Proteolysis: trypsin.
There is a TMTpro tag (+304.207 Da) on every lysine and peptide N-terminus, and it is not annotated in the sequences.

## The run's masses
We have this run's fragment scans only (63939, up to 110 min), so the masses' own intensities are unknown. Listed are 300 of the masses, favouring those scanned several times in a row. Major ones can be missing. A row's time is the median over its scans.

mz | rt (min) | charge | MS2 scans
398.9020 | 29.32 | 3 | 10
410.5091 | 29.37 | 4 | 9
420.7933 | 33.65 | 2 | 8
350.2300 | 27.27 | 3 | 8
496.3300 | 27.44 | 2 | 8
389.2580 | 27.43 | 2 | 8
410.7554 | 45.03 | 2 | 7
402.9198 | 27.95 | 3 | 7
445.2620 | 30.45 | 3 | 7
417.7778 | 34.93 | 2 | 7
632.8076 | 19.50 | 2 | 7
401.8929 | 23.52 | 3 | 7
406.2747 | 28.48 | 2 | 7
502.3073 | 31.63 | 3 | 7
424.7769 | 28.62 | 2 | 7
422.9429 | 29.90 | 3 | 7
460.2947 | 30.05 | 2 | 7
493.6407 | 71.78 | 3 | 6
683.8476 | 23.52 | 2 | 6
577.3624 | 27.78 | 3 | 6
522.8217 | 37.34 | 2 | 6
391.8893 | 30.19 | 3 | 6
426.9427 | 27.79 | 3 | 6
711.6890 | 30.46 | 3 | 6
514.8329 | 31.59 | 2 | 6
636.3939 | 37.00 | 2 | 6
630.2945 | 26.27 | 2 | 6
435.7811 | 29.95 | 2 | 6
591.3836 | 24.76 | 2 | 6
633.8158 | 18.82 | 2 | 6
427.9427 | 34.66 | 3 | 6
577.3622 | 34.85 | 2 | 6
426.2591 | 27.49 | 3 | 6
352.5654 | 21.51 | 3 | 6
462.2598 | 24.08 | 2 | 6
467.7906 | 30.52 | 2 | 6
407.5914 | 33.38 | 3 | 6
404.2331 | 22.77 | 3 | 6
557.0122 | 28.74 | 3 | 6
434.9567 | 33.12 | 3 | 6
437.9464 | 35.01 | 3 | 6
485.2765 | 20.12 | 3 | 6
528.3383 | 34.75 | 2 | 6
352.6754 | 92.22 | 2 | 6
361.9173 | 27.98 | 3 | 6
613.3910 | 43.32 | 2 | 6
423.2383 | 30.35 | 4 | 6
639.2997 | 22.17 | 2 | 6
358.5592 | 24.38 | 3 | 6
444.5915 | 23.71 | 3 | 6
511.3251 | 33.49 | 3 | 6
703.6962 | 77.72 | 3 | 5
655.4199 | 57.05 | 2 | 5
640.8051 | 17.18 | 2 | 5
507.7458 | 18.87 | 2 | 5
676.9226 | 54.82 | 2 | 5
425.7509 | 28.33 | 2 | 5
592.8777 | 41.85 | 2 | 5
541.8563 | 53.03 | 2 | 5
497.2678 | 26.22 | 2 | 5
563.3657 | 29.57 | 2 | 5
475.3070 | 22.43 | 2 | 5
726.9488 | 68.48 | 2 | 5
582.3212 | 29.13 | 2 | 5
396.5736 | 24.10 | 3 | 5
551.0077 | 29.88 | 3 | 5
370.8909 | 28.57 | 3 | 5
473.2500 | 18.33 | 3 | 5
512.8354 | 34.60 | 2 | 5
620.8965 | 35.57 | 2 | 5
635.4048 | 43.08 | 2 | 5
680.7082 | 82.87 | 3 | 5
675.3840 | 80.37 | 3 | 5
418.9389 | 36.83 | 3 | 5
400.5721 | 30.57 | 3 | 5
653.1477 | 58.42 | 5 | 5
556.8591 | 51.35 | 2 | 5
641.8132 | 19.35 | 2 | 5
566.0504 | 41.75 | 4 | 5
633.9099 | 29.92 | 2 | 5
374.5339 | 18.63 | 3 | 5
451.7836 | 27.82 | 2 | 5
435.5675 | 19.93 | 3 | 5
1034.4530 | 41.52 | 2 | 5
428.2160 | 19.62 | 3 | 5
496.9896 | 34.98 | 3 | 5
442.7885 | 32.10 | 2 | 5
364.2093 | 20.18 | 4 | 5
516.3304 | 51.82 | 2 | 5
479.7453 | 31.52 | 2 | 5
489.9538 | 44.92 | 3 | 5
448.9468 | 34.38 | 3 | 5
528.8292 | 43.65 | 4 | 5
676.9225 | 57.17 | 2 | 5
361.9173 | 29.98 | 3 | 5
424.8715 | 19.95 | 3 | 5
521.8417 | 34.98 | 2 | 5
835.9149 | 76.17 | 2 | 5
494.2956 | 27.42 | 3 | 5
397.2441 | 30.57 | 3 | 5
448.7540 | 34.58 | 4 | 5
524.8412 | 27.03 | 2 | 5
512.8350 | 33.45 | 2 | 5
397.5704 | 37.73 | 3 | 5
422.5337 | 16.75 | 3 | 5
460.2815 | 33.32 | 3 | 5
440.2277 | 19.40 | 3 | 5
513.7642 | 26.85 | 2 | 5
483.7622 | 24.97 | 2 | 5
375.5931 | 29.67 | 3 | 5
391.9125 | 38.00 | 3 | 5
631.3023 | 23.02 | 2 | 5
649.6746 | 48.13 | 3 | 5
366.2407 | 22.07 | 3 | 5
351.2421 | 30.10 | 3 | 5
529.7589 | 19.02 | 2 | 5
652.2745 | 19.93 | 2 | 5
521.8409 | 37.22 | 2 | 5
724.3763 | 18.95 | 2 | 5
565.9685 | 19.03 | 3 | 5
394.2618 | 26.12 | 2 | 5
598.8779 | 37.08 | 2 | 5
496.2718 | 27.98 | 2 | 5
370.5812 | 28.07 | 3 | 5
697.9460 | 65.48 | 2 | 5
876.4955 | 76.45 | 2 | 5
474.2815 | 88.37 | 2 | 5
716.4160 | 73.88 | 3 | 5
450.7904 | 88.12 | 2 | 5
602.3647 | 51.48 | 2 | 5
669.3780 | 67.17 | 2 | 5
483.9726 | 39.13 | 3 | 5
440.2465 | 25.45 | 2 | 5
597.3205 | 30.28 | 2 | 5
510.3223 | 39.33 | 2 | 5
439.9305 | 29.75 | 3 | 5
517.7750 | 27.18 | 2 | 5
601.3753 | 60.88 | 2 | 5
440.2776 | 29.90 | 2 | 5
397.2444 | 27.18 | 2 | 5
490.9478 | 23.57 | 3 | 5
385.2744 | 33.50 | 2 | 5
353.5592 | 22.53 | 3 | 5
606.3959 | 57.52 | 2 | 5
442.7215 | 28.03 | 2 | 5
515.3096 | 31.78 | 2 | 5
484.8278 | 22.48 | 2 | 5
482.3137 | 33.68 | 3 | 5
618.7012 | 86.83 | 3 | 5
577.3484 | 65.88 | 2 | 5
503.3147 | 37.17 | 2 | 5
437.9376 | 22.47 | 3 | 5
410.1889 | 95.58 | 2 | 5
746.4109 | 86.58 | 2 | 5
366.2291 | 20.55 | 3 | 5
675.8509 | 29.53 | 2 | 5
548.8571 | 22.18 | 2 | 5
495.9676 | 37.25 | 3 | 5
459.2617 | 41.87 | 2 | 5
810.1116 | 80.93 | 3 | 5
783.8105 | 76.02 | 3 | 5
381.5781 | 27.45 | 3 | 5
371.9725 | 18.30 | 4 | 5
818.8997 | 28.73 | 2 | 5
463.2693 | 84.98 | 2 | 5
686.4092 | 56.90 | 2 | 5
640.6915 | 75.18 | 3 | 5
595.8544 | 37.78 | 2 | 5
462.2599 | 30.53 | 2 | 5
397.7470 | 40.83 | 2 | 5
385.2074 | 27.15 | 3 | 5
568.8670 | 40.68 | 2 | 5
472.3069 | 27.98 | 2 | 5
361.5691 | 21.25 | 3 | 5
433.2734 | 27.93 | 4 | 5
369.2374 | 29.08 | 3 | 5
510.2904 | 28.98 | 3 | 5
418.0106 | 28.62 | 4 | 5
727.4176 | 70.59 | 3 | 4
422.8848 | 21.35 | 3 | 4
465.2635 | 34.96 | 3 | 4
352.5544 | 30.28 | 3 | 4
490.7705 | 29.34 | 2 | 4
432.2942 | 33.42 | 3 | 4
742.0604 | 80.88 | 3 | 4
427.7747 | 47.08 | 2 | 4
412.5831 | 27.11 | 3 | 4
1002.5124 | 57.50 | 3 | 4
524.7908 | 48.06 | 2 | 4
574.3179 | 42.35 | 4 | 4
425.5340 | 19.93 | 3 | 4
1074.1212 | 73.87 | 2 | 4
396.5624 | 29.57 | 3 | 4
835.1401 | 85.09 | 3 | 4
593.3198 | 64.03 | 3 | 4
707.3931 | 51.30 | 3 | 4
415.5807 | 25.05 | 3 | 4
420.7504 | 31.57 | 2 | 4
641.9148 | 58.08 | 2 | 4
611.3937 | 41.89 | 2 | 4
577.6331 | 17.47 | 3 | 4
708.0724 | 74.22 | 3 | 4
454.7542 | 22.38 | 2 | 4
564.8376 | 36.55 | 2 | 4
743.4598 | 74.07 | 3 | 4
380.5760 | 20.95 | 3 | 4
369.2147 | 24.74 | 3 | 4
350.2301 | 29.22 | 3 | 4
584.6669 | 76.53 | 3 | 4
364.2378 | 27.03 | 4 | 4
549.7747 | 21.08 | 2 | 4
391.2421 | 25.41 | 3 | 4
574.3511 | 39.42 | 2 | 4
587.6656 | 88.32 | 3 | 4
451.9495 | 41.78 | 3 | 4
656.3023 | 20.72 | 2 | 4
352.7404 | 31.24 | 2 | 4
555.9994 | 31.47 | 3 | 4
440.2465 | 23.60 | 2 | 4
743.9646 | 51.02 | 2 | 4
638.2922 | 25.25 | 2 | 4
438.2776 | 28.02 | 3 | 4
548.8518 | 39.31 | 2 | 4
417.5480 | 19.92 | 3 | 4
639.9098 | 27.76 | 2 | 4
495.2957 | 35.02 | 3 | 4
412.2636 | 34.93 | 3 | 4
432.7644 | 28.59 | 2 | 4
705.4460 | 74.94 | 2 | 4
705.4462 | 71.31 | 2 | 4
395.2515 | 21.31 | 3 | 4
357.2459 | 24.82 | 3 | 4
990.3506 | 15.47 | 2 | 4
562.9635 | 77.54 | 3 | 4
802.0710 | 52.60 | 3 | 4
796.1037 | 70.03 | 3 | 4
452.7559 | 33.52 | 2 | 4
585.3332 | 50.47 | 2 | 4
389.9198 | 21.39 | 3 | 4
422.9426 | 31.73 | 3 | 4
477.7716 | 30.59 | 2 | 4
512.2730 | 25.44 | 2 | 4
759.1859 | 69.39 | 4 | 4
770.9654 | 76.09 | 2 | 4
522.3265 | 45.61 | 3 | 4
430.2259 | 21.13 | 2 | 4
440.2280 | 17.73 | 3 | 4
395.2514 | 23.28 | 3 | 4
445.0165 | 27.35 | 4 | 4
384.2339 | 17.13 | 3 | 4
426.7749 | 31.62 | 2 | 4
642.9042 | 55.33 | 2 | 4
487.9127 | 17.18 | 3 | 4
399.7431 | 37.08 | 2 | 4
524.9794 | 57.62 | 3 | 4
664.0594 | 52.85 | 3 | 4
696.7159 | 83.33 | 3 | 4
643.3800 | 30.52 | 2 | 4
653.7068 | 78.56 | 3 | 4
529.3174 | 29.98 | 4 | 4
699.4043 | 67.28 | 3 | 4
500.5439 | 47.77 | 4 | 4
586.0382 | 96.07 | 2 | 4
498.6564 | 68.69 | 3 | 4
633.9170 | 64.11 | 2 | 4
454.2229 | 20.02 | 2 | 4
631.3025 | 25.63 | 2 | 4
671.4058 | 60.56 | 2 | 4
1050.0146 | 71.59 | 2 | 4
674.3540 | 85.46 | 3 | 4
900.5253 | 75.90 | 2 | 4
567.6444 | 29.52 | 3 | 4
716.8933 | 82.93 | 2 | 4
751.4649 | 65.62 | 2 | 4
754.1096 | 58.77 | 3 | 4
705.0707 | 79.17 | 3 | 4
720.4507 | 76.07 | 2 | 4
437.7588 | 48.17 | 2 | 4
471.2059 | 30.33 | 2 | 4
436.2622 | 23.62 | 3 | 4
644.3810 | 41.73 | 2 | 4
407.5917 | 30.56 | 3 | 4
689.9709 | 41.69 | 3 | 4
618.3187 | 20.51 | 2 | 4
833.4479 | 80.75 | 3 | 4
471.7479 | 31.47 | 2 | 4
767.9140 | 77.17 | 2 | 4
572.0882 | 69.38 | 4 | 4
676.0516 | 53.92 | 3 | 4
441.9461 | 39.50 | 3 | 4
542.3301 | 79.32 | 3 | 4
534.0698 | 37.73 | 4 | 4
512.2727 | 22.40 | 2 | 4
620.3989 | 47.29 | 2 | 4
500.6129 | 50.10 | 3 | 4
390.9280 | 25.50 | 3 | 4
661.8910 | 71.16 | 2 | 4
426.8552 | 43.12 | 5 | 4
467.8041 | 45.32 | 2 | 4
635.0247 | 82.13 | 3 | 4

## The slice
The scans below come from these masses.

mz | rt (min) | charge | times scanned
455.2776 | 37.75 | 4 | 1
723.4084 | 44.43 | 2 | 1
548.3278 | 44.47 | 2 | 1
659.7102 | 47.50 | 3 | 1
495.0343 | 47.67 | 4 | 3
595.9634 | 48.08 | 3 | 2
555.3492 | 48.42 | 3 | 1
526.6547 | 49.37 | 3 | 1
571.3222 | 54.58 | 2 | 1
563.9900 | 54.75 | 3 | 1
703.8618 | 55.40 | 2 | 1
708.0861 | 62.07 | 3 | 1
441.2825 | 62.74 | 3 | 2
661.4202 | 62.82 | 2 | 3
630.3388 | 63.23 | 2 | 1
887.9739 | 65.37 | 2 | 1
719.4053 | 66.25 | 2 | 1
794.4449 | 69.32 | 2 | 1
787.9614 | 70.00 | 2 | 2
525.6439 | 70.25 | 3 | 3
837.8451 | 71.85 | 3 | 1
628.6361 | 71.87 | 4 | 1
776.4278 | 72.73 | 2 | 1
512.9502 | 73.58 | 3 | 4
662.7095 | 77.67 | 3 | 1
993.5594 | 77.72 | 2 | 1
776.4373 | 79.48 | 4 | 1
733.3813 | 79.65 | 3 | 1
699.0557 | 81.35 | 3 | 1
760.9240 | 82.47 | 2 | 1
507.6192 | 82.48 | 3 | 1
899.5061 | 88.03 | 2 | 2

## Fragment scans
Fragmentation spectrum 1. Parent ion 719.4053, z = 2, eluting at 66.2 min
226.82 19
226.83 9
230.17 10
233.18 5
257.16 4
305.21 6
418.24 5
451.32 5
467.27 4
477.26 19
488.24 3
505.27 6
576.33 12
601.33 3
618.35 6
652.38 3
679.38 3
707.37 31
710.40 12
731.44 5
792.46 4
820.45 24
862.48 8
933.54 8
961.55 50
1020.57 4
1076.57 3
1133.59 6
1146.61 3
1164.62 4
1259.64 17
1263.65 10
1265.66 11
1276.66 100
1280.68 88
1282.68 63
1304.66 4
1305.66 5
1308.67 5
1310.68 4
Proposed sequence: GDVMILSGSVR (0.99)
Explained peaks: 257.16 y2-NH3; 305.21 whole tag; 418.24 y4; 477.26 b2; 488.24 y5-NH3; 505.27 y5; 576.33 b3; 601.33 y6-NH3; 618.35 y6; 679.38 a4; 707.37 b4; 710.40 precursor-H2O^2; 731.44 y7; 792.46 a5; 820.45 b5; 862.48 y8; 933.54 b6; 961.55 y9; 1020.57 b7; 1076.57 y10; 1146.61 b9-H2O; 1164.62 b9

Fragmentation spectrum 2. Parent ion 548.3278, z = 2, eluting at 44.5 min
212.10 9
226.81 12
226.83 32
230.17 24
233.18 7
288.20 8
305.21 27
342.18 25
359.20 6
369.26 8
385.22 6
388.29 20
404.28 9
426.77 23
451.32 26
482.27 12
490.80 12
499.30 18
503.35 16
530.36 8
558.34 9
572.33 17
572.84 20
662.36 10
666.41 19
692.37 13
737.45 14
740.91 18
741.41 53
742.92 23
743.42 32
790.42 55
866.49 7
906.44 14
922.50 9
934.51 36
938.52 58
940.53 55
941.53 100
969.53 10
Proposed sequence: VVYAPSR (0.90)
Explained peaks: 305.21 whole tag; 342.18 y3-NH3; 359.20 y3; 404.28 b1; 503.35 b2; 666.41 b3; 692.37 y6; 737.45 b4

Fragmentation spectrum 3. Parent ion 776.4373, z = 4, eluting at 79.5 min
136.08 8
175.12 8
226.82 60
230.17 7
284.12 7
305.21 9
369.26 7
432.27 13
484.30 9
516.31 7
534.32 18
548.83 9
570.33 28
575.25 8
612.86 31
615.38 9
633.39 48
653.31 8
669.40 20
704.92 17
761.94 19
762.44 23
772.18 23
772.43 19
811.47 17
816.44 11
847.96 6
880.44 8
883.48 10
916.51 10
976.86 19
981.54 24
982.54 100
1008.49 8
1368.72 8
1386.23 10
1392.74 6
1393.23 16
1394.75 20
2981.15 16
Proposed sequence: KTEEQLANVLNDFEGAQKR (0.99)
Explained peaks: 175.12 y1; 305.21 whole tag; 369.26 b1^2; 432.27 y5^2; 484.30 b3^2; 548.83 b4^2; 570.33 y7^2; 612.86 b5^2; 669.40 b6^2; 704.92 b7^2; 761.94 b8^2; 762.44 b8^2 13C; 772.18 precursor-NH3^4; 772.43 precursor-NH3^4 13C; 811.47 b9^2; 847.96 y12^2; 883.48 y13^2; 982.54 b12^2; 1368.72 y9

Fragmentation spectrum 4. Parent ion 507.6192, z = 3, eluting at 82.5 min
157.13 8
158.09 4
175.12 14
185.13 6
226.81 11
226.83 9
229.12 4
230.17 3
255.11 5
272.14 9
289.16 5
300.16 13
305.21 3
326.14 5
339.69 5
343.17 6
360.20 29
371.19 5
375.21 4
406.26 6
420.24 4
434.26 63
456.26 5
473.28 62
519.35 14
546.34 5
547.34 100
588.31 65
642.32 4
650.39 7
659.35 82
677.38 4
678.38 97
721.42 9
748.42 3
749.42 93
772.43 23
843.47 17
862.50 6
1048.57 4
Proposed sequence: EIMALADLANR (0.99)
Explained peaks: 157.13 internal AL-CO; 158.09 y1-NH3; 175.12 y1; 185.13 internal AL; 229.12 internal DL; 272.14 y2-NH3; 289.16 y2; 300.16 internal LAD; 305.21 whole tag; 343.17 y3-NH3; 360.20 y3; 371.19 internal ALAD; 406.26 a1; 434.26 b1; 456.26 y4-NH3; 473.28 y4; 519.35 a2; 547.34 b2; 588.31 y5; 642.32 y6-NH3; 650.39 a3; 659.35 y6; 678.38 b3; 721.42 a4; 749.42 b4; 772.43 y7; 843.47 y8; 862.50 b5; 1048.57 b7

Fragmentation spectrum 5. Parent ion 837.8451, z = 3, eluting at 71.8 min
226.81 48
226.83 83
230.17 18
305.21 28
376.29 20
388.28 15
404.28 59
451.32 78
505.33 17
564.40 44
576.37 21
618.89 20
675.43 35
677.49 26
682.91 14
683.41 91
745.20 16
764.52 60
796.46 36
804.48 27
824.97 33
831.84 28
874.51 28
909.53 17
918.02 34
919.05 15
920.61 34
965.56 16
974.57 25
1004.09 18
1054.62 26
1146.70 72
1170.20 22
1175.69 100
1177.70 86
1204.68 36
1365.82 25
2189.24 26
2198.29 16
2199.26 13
Proposed sequence: VTAVEKEPEGVSLLK (0.99)
Explained peaks: 305.21 whole tag; 376.29 a1; 404.28 b1; 451.32 y1; 505.33 b2; 564.40 y2; 576.37 b3; 618.89 b6^2; 675.43 b4; 677.49 y3; 683.41 b7^2; 764.52 y4; 796.46 b9^2; 804.48 b5; 824.97 b10^2; 831.84 precursor-H2O^3; 874.51 b11^2; 918.02 b12^2; 919.05 y11^2; 920.61 y6; 965.56 b13-H2O^2; 974.57 b13^2; 1004.09 y13^2; 1054.62 y14^2; 1146.70 y8; 1365.82 b7

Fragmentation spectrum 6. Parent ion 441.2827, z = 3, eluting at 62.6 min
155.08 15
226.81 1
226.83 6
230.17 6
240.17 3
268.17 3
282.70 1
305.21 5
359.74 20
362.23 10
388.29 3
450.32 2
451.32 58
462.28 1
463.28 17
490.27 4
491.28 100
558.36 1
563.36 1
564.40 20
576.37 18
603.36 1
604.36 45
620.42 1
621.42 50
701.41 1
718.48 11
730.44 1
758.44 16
Proposed sequence: GEIPGLK (0.99)
Explained peaks: 155.08 internal PG; 268.17 internal IPG; 282.70 y2^2; 305.21 whole tag; 359.74 y4^2; 362.23 b1; 451.32 y1; 463.28 a2; 491.28 b2; 564.40 y2; 576.37 a3; 604.36 b3; 621.42 y3; 701.41 b4; 718.48 y4; 730.44 a5; 758.44 b5

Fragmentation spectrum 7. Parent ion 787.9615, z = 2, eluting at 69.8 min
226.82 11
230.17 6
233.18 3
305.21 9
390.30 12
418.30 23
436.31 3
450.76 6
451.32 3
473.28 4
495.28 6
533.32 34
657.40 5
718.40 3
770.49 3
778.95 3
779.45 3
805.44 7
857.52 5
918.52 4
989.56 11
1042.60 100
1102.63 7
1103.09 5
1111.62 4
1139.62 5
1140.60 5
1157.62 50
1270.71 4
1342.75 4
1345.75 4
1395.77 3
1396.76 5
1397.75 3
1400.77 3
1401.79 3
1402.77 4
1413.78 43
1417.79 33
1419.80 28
Proposed sequence: IN(deam)GQSIAILQGR (0.99)
Explained peaks: 305.21 whole tag; 390.30 a1; 418.30 b1; 473.28 y4; 533.32 b2; 657.40 y6; 718.40 b4; 770.49 y7; 778.95 precursor-H2O^2; 779.45 precursor-NH3^2; 805.44 b5; 857.52 y8; 918.52 b6; 989.56 b7; 1042.60 y10; 1102.63 b8; 1139.62 y11-H2O; 1140.60 y11-NH3; 1157.62 y11

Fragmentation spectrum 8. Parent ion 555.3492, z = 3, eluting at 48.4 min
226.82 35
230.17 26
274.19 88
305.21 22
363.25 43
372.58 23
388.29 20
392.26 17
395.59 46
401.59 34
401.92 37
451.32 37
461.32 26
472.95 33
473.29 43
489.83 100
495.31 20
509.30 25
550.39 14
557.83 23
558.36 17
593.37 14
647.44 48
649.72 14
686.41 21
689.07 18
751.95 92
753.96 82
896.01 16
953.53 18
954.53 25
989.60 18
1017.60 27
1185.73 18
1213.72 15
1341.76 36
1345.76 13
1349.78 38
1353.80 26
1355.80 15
Proposed sequence: LREVSQPVK (0.90)
Explained peaks: 305.21 whole tag; 451.32 y1; 509.30 b6^2; 550.39 y2; 557.83 b7^2; 647.44 y3; 686.41 b3-NH3; 989.60 a6; 1017.60 b6; 1185.73 a8; 1213.72 b8

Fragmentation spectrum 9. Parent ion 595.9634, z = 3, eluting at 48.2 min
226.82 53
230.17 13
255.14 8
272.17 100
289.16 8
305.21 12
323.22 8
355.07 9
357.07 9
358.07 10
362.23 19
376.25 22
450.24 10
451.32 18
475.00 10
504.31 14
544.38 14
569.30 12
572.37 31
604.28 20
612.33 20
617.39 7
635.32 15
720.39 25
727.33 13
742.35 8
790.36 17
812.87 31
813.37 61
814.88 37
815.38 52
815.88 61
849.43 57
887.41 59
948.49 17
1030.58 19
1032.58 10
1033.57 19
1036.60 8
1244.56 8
Proposed sequence: GYSMRPWSNNNR (0.99)
Explained peaks: 289.16 y2; 305.21 whole tag; 362.23 b1; 450.24 b5^2; 604.28 y5; 612.33 b3; 635.32 b8^2; 790.36 y6; 887.41 y7; 1244.56 y10-NH3

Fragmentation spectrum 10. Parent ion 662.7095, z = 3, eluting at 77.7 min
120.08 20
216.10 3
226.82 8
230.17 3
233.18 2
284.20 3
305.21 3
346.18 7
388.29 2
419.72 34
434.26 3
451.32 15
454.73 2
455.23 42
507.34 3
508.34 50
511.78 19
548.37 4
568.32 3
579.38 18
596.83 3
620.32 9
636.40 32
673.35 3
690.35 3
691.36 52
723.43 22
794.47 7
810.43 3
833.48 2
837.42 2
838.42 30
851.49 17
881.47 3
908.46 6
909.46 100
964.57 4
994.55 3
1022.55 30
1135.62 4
Proposed sequence: EGEAFAILGASGAGK (0.99)
Explained peaks: 120.08 imm. F; 216.10 internal GAS; 284.20 internal ILG; 305.21 whole tag; 434.26 b1; 451.32 y1; 508.34 y2; 579.38 y3; 620.32 b3; 636.40 y4; 673.35 b4-H2O; 691.36 b4; 723.43 y5; 794.47 y6; 810.43 a5; 833.48 y7-H2O; 838.42 b5; 851.49 y7; 881.47 a6; 909.46 b6; 964.57 y8; 994.55 a7; 1022.55 b7; 1135.62 b8

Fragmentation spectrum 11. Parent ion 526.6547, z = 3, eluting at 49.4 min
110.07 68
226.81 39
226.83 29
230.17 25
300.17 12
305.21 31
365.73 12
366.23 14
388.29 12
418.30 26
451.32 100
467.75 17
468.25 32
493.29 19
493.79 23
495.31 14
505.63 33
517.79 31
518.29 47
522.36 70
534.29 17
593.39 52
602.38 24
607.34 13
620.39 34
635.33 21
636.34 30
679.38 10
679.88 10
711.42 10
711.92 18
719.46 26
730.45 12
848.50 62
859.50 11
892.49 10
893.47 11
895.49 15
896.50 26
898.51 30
Proposed sequence: ITTVEHAAK (0.99)
Explained peaks: 110.07 imm. H; 305.21 whole tag; 365.73 y4^2; 418.30 b1; 451.32 y1; 493.29 b6^2; 493.79 b6^2 13C; 522.36 y2; 593.39 y3; 602.38 b3-H2O; 620.39 b3; 719.46 b4; 730.45 y4; 848.50 b5; 859.50 y5

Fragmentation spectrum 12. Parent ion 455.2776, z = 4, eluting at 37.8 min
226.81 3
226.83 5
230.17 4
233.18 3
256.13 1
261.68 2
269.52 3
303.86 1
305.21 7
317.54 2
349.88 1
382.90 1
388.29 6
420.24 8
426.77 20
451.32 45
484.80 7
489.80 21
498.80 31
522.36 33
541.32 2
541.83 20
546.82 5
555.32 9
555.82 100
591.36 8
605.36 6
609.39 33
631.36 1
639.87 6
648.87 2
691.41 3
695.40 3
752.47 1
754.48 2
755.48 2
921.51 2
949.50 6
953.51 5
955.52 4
Proposed sequence: DKGSNVSAK (0.99)
Explained peaks: 261.68 y2^2; 305.21 whole tag; 420.24 b1; 426.77 b2^2; 451.32 y1; 489.80 b4-H2O^2; 498.80 b4^2; 522.36 y2; 546.82 b5-H2O^2; 555.82 b5^2; 605.36 b6^2; 609.39 y3; 639.87 b7-H2O^2; 648.87 b7^2; 691.41 internal KGSN

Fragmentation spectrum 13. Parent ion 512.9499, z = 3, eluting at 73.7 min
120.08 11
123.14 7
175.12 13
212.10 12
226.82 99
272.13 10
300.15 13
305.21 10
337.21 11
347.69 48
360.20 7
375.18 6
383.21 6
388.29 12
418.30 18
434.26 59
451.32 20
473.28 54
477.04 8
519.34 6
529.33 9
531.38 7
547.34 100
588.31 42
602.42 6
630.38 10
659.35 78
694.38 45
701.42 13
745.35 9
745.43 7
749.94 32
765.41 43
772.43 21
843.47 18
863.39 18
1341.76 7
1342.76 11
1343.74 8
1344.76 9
Relative to scan 4, the neutral mass is about 15.99 Da heavier. Recurring here: scan 4's b2, y1, y3, y4, y5, y6, y7 and y8. Moved by the same mass: that scan's b3 to 694.38, b4 to 765.41.
Proposed sequence: EIM(ox)ALADLANR (0.99)
Explained peaks: 175.12 y1; 272.13 y2-NH3; 300.15 internal LAD; 305.21 whole tag; 360.20 y3; 434.26 b1; 473.28 y4; 519.34 a2; 529.33 b2-H2O; 547.34 b2; 588.31 y5; 630.38 b3-CH4SO; 659.35 y6; 694.38 b3; 701.42 b4-CH4SO; 765.41 b4; 772.43 y7; 843.47 y8

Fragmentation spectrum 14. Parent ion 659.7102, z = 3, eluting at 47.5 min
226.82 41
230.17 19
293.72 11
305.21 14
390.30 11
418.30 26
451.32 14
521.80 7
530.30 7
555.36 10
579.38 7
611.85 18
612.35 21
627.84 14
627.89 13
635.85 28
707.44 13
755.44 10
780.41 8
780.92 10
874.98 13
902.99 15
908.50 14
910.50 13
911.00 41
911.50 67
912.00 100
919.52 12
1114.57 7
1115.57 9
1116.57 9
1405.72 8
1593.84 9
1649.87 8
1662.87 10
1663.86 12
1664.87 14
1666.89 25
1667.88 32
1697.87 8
Proposed sequence: LHAEFRPDQGAK (0.99)
Explained peaks: 305.21 whole tag; 390.30 a1; 418.30 b1; 451.32 y1; 555.36 b2; 579.38 y3; 611.85 y8^2; 612.35 y8^2 13C; 635.85 b8^2; 707.44 y4; 755.44 b4; 780.41 y11^2; 780.92 y11^2 13C; 919.52 y6

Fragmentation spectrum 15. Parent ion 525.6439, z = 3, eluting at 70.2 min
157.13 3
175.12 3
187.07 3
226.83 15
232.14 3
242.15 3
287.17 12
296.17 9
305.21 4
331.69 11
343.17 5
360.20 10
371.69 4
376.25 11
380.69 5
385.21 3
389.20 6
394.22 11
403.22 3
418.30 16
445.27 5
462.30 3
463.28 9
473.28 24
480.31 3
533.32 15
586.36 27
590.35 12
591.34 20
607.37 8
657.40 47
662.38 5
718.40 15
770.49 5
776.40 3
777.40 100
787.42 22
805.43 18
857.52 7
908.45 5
Same neutral mass as scan 7, in a different charge state and at about the same time. The peaks in common include that scan's b1, b2, b4, b5, y4, y6, y7 and y8.
Proposed sequence: IN(deam)GQSIAILQGR (0.99)
Explained peaks: 175.12 y1; 232.14 y2; 242.15 internal LQ; 305.21 whole tag; 343.17 y3-NH3; 360.20 y3; 418.30 b1; 473.28 y4; 533.32 b2; 586.36 y5; 590.35 b3; 657.40 y6; 718.40 b4; 770.49 y7; 787.42 b5-H2O; 805.43 b5; 857.52 y8

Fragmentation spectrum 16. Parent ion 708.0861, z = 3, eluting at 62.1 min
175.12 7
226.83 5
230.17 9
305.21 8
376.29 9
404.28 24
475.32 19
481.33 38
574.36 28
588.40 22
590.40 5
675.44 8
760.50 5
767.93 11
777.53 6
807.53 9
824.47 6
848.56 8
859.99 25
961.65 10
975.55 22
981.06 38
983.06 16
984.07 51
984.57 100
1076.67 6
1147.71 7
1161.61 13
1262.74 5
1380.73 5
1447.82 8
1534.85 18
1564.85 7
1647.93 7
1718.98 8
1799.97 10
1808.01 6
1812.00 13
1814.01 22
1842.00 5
Proposed sequence: VAISGQDADLAGIKR (0.99)
Explained peaks: 175.12 y1; 305.21 whole tag; 376.29 a1; 404.28 b1; 475.32 b2; 481.33 y6^2; 574.36 y8^2; 588.40 b3; 590.40 y2-NH3; 675.44 b4; 760.50 y4-NH3; 767.93 y12^2; 777.53 y4; 824.47 y13^2; 848.56 y5; 859.99 y14^2; 961.65 y6; 975.55 b7; 1076.67 y7; 1147.71 y8; 1161.61 b9; 1262.74 y9; 1447.82 y11; 1534.85 y12; 1647.93 y13; 1718.98 y14

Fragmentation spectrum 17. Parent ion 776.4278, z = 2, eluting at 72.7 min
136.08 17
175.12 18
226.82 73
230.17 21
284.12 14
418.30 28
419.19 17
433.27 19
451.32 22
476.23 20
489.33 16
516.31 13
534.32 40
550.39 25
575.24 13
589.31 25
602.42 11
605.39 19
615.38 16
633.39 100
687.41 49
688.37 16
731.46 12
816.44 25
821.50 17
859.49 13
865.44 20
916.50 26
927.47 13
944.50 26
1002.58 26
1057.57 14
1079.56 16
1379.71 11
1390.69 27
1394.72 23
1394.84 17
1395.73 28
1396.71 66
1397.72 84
Proposed sequence: GMSGLDTLNALR (0.90)
Explained peaks: 175.12 y1; 687.41 y6; 865.44 b6; 1079.56 b8
Probable co-eluting peptide: LALEGVDVK [z=2] - 451.32 y1; 489.33 b2; 550.39 y2; 602.42 b3; 731.46 b4; 821.50 y5; 1002.58 b7

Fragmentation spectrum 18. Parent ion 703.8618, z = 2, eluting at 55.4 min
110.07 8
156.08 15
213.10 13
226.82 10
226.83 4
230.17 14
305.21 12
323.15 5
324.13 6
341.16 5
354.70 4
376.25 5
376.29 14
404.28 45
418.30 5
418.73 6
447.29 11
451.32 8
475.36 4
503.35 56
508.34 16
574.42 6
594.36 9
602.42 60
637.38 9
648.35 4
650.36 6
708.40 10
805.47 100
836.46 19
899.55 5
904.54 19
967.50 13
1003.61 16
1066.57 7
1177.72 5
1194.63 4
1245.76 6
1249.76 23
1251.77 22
Proposed sequence: AAFNQMVQGH (0.99)
Explained peaks: 110.07 imm. H; 156.08 y1; 213.10 y2; 305.21 whole tag; 323.15 y3-H2O; 324.13 y3-NH3; 341.16 y3; 376.25 b1; 447.29 b2; 594.36 b3; 708.40 b4; 836.46 b5; 967.50 b6; 1066.57 b7; 1194.63 b8

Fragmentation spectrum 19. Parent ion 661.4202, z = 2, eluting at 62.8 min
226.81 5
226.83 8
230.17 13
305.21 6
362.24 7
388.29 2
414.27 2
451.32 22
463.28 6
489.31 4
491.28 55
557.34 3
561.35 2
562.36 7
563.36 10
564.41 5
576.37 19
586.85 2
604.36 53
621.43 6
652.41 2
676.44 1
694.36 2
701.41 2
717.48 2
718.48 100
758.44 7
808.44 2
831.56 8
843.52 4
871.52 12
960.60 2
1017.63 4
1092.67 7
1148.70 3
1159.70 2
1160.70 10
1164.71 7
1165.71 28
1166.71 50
The same neutral mass as scan 6, in a different charge state and at about the same time. Recurring here: scan 6's b2, b3, b4, b5, y1, y2, y3 and y4.
Proposed sequence: GEIPGLK (0.99)
Explained peaks: 305.21 whole tag; 362.24 b1; 451.32 y1; 463.28 a2; 491.28 b2; 564.41 y2; 576.37 a3; 604.36 b3; 621.43 y3; 652.41 precursor-H2O^2; 701.41 b4; 718.48 y4; 758.44 b5; 831.56 y5; 843.52 a6; 871.52 b6; 960.60 y6

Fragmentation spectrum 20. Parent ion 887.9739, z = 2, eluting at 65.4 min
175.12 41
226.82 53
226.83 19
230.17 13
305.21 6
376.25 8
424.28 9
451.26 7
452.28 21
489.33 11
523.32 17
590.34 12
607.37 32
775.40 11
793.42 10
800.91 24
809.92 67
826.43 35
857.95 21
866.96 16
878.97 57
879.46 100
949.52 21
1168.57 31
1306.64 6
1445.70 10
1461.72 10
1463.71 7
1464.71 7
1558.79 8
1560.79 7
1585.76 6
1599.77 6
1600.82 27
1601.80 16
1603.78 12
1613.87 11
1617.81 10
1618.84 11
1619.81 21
Proposed sequence: FATSDLNDLYRR (0.90)
Explained peaks: 175.12 y1; 305.21 whole tag; 424.28 a1; 452.28 b1; 523.32 b2; 590.34 y4-NH3; 607.37 y4; 800.91 b11^2; 826.43 b5; 878.97 precursor-H2O^2; 879.46 precursor-NH3^2; 949.52 y7; 1168.57 b8; 1306.64 y11-NH3; 1600.82 b11

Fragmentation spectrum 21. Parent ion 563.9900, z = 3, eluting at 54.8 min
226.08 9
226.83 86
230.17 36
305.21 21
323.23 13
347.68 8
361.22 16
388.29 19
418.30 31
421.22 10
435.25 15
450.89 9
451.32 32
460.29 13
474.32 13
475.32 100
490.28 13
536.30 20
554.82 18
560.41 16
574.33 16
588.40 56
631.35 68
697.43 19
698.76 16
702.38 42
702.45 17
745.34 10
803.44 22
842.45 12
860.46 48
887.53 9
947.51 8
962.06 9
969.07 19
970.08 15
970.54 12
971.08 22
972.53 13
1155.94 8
Proposed sequence: LGLNQGTAGNVSVR (0.99)
Explained peaks: 305.21 whole tag; 361.22 y3; 418.30 b1; 460.29 y4; 475.32 b2; 560.41 a3; 574.33 y5; 588.40 b3; 631.35 y6; 702.38 y7; 702.45 b4; 803.44 y8; 842.45 y9-H2O; 860.46 y9; 887.53 b6

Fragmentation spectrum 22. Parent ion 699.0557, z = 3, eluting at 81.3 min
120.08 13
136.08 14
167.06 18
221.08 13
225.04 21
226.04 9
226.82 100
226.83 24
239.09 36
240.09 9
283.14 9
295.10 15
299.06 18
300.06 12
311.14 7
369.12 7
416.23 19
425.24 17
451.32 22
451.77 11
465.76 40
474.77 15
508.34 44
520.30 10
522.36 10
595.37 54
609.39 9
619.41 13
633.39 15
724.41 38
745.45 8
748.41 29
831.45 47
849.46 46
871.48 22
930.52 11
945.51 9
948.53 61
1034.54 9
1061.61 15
Proposed sequence: TNLDTVIYFESGK (0.99)
Explained peaks: 120.08 imm. F; 136.08 imm. Y; 283.14 internal YF-CO; 311.14 internal YF; 451.32 y1; 508.34 y2; 520.30 b2; 595.37 y3; 633.39 b3; 724.41 y4; 748.41 b4; 831.45 b5-H2O; 849.46 b5; 871.48 y5; 930.52 b6-H2O; 948.53 b6; 1034.54 y6; 1061.61 b7

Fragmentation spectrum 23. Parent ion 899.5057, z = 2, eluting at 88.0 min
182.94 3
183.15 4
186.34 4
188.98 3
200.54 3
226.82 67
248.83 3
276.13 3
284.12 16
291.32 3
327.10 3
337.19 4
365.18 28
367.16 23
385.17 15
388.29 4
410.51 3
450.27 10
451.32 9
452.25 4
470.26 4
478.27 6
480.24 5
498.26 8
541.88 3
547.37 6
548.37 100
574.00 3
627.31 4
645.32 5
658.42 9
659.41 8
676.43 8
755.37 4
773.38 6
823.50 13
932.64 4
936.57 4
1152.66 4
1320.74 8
Proposed sequence: not identified

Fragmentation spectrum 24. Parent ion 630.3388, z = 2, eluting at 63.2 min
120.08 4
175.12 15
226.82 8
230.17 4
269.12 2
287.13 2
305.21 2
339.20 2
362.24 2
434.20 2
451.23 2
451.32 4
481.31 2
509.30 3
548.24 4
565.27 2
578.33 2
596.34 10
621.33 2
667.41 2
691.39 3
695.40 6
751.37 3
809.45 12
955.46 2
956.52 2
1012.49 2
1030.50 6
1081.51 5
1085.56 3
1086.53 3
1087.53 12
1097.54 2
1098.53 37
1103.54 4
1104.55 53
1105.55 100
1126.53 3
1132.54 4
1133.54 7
Proposed sequence: GFSVNFER (0.99)
Explained peaks: 120.08 imm. F; 175.12 y1; 287.13 y2-NH3; 305.21 whole tag; 362.24 b1; 434.20 y3-NH3; 451.23 y3; 481.31 a2; 509.30 b2; 548.24 y4-NH3; 565.27 y4; 578.33 b3-H2O; 596.34 b3; 621.33 precursor-H2O^2; 667.41 a4; 695.40 b4; 751.37 y6; 809.45 b5; 956.52 b6; 1085.56 b7

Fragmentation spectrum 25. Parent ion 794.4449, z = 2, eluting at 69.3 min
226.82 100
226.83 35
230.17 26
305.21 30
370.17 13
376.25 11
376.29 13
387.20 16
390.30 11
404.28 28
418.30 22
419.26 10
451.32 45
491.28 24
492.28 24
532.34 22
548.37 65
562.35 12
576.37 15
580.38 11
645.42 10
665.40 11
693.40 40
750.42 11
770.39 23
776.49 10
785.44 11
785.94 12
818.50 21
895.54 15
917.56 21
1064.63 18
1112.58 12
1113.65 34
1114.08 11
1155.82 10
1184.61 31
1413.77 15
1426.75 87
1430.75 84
Proposed sequence: VTALEVFHPDR (0.99)
Explained peaks: 305.21 whole tag; 370.17 y3-NH3; 376.29 a1; 387.20 y3; 404.28 b1; 548.37 a3; 576.37 b3; 770.39 y6; 785.44 precursor-H2O^2; 785.94 precursor-H2O^2 13C; 818.50 b5; 917.56 b6; 1064.63 b7; 1184.61 y10; 1413.77 b10

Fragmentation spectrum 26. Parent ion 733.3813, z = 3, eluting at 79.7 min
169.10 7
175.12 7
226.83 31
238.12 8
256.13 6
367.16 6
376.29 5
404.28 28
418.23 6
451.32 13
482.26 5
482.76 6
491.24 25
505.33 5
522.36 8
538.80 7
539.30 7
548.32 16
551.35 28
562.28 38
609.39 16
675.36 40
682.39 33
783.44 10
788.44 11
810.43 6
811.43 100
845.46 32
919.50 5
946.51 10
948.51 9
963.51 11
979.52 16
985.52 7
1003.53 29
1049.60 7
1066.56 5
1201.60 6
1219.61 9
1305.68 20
Proposed sequence: VFMQ(deam)PASEGTGIIAGGAMR (0.99)
Explained peaks: 169.10 internal PA; 175.12 y1; 238.12 internal PAS-H2O; 256.13 internal PAS; 376.29 a1; 404.28 b1; 491.24 y5; 551.35 b2; 562.28 y6; 675.36 y7; 682.39 b3; 783.44 a4; 788.44 y8; 811.43 b4; 845.46 y9; 946.51 y10; 979.52 b6; 985.52 y11-H2O; 1003.53 y11; 1066.56 b7; 1201.60 y13-H2O; 1219.61 y13

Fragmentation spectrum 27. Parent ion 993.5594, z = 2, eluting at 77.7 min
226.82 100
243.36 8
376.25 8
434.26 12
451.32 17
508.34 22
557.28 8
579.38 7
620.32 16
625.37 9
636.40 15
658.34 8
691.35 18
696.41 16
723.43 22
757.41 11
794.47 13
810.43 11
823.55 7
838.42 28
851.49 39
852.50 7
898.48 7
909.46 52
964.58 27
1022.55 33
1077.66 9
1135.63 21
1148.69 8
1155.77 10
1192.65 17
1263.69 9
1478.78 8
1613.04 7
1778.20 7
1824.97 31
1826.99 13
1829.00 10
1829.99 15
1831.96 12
Same neutral mass as scan 10, in a different charge state and at about the same time. The peaks in common include scan 10's y1, y2, y3, y4, y5, y6, y7 and y8.
Proposed sequence: EGEAFAILGASGAGK (0.99)
Explained peaks: 434.26 b1; 451.32 y1; 508.34 y2; 579.38 y3; 620.32 b3; 636.40 y4; 691.35 b4; 723.43 y5; 794.47 y6; 810.43 a5; 838.42 b5; 851.49 y7; 909.46 b6; 964.58 y8; 1022.55 b7; 1077.66 y9; 1135.63 b8; 1148.69 y10; 1192.65 b9; 1263.69 b10; 1478.78 b13

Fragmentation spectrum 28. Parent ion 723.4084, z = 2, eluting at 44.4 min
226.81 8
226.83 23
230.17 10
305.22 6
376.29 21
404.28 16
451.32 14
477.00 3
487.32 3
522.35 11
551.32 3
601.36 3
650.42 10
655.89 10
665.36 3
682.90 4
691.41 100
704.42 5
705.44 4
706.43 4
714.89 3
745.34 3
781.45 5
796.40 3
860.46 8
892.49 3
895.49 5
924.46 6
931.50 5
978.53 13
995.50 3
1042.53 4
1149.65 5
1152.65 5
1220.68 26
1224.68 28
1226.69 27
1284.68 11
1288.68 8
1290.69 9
Proposed sequence: VM(ox)NMQAK (0.99)
Explained peaks: 305.22 whole tag; 376.29 a1; 404.28 b1; 451.32 y1; 487.32 b2-CH4SO; 522.35 y2; 551.32 b2; 601.36 b3-CH4SO; 650.42 y3; 665.36 b3; 691.41 precursor-CH4SO^2; 714.89 precursor-NH3^2; 781.45 y4; 796.40 b4; 860.46 b5-CH4SO; 895.49 y5; 924.46 b5; 931.50 b6-CH4SO; 978.53 y6-CH4SO; 995.50 b6; 1042.53 y6

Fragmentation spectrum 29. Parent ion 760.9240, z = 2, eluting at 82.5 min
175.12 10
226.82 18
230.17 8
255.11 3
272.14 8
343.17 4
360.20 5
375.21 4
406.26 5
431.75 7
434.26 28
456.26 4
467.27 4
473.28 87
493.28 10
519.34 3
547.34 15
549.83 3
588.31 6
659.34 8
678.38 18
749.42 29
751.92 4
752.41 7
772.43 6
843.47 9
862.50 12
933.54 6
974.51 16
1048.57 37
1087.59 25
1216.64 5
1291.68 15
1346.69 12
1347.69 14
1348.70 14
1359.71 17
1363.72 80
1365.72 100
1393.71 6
Same neutral mass as scan 4, in a different charge state and at about the same time. Recurring here: scan 4's b7, y1, y3, y4, y5, y6, y7 and y8.
Proposed sequence: EIMALADLANR (0.99)
Explained peaks: 175.12 y1; 272.14 y2-NH3; 343.17 y3-NH3; 360.20 y3; 406.26 a1; 434.26 b1; 456.26 y4-NH3; 473.28 y4; 519.34 a2; 547.34 b2; 588.31 y5; 659.34 y6; 678.38 b3; 749.42 b4; 751.92 precursor-H2O^2; 752.41 precursor-NH3^2; 772.43 y7; 843.47 y8; 862.50 b5; 933.54 b6; 974.51 y9; 1048.57 b7; 1087.59 y10

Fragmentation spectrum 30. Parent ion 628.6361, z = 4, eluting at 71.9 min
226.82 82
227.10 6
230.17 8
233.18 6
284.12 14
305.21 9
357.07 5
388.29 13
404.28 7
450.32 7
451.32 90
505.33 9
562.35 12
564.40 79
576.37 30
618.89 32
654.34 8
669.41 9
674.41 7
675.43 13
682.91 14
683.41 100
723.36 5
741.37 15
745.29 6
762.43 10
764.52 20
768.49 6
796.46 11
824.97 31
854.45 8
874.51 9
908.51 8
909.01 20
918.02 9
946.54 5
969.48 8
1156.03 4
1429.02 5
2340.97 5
The same neutral mass as scan 5, at another charge and at about the same time. Shared peaks include scan 5's b7^2, b9^2, b10^2, b11^2, b12^2, y1, y2 and y4.
Proposed sequence: VTAVEKEPEGVSLLK (0.99)
Explained peaks: 227.10 internal EP; 284.12 internal PEG; 305.21 whole tag; 404.28 b1; 451.32 y1; 505.33 b2; 562.35 internal EK; 564.40 y2; 576.37 b3; 618.89 b6^2; 674.41 b7-H2O^2; 675.43 b4; 683.41 b7^2; 764.52 y4; 796.46 b9^2; 824.97 b10^2; 874.51 b11^2; 909.01 b12-H2O^2; 918.02 b12^2

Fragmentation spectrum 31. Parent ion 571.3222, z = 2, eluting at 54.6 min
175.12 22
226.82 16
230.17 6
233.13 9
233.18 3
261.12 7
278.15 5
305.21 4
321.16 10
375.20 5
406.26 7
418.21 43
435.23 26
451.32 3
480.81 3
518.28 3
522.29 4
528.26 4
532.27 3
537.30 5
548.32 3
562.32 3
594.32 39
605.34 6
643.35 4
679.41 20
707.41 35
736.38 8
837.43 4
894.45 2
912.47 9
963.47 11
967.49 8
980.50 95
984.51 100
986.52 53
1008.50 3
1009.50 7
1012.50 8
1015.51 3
Proposed sequence: TMGIPYR (0.99)
Explained peaks: 175.12 y1; 305.21 whole tag; 321.16 y2-NH3; 406.26 b1; 418.21 y3-NH3; 435.23 y3; 537.30 b2; 548.32 y4; 562.32 precursor-H2O^2; 594.32 b3; 605.34 y5; 679.41 a4; 707.41 b4; 736.38 y6

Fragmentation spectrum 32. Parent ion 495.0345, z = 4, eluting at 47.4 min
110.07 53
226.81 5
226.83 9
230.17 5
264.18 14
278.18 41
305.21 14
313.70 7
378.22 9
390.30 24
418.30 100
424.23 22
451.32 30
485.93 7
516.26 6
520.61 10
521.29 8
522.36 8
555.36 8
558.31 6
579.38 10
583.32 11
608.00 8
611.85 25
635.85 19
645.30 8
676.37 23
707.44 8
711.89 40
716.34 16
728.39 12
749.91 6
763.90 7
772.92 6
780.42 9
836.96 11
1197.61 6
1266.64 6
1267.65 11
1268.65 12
Same neutral mass as scan 14, in a different charge state and at about the same time. Shared peaks include that scan's b1, b2, b8^2, y1, y3, y4, y8^2 and y11^2.
Proposed sequence: LHAEFRPDQGAK (0.99)
Explained peaks: 110.07 imm. H; 278.18 b2^2; 305.21 whole tag; 313.70 b3^2; 378.22 b4^2; 390.30 a1; 418.30 b1; 424.23 b8^3; 451.32 y1; 485.93 b10^3; 516.26 internal FRPD; 520.61 y11^3; 521.29 b6-NH3^2; 522.36 y2; 555.36 b2; 579.38 y3; 611.85 y8^2; 635.85 b8^2; 676.37 y9^2; 707.44 y4; 711.89 y10^2; 728.39 b10^2; 763.90 b11^2; 780.42 y11^2

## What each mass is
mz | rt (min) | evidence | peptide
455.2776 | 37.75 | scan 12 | DKGSNVSAK
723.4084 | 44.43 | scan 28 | VM(ox)NMQAK
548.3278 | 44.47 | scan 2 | VVYAPSR
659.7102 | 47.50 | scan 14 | LHAEFRPDQGAK
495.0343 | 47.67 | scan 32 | LHAEFRPDQGAK
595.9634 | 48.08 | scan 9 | GYSMRPWSNNNR
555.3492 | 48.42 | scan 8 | LREVSQPVK
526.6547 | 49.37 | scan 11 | ITTVEHAAK
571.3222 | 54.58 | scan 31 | TMGIPYR
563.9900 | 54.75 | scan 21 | LGLNQGTAGNVSVR
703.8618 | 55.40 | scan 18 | AAFNQMVQGH
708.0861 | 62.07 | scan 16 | VAISGQDADLAGIKR
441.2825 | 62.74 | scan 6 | GEIPGLK
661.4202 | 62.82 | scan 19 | GEIPGLK
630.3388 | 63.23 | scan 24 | GFSVNFER
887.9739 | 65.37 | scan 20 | FATSDLNDLYRR
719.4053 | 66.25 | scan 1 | GDVMILSGSVR
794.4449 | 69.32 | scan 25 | VTALEVFHPDR
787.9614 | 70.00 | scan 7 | IN(deam)GQSIAILQGR
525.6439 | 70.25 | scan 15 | IN(deam)GQSIAILQGR
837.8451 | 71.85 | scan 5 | VTAVEKEPEGVSLLK
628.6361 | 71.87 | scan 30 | VTAVEKEPEGVSLLK
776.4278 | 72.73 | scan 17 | GMSGLDTLNALR
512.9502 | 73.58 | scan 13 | EIM(ox)ALADLANR
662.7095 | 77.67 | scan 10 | EGEAFAILGASGAGK
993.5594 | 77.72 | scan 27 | EGEAFAILGASGAGK
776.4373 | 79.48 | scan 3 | KTEEQLANVLNDFEGAQKR
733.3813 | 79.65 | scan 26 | VFMQ(deam)PASEGTGIIAGGAMR
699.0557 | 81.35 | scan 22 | TNLDTVIYFESGK
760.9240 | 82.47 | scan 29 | EIMALADLANR
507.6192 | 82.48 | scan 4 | EIMALADLANR
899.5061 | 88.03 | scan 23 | no label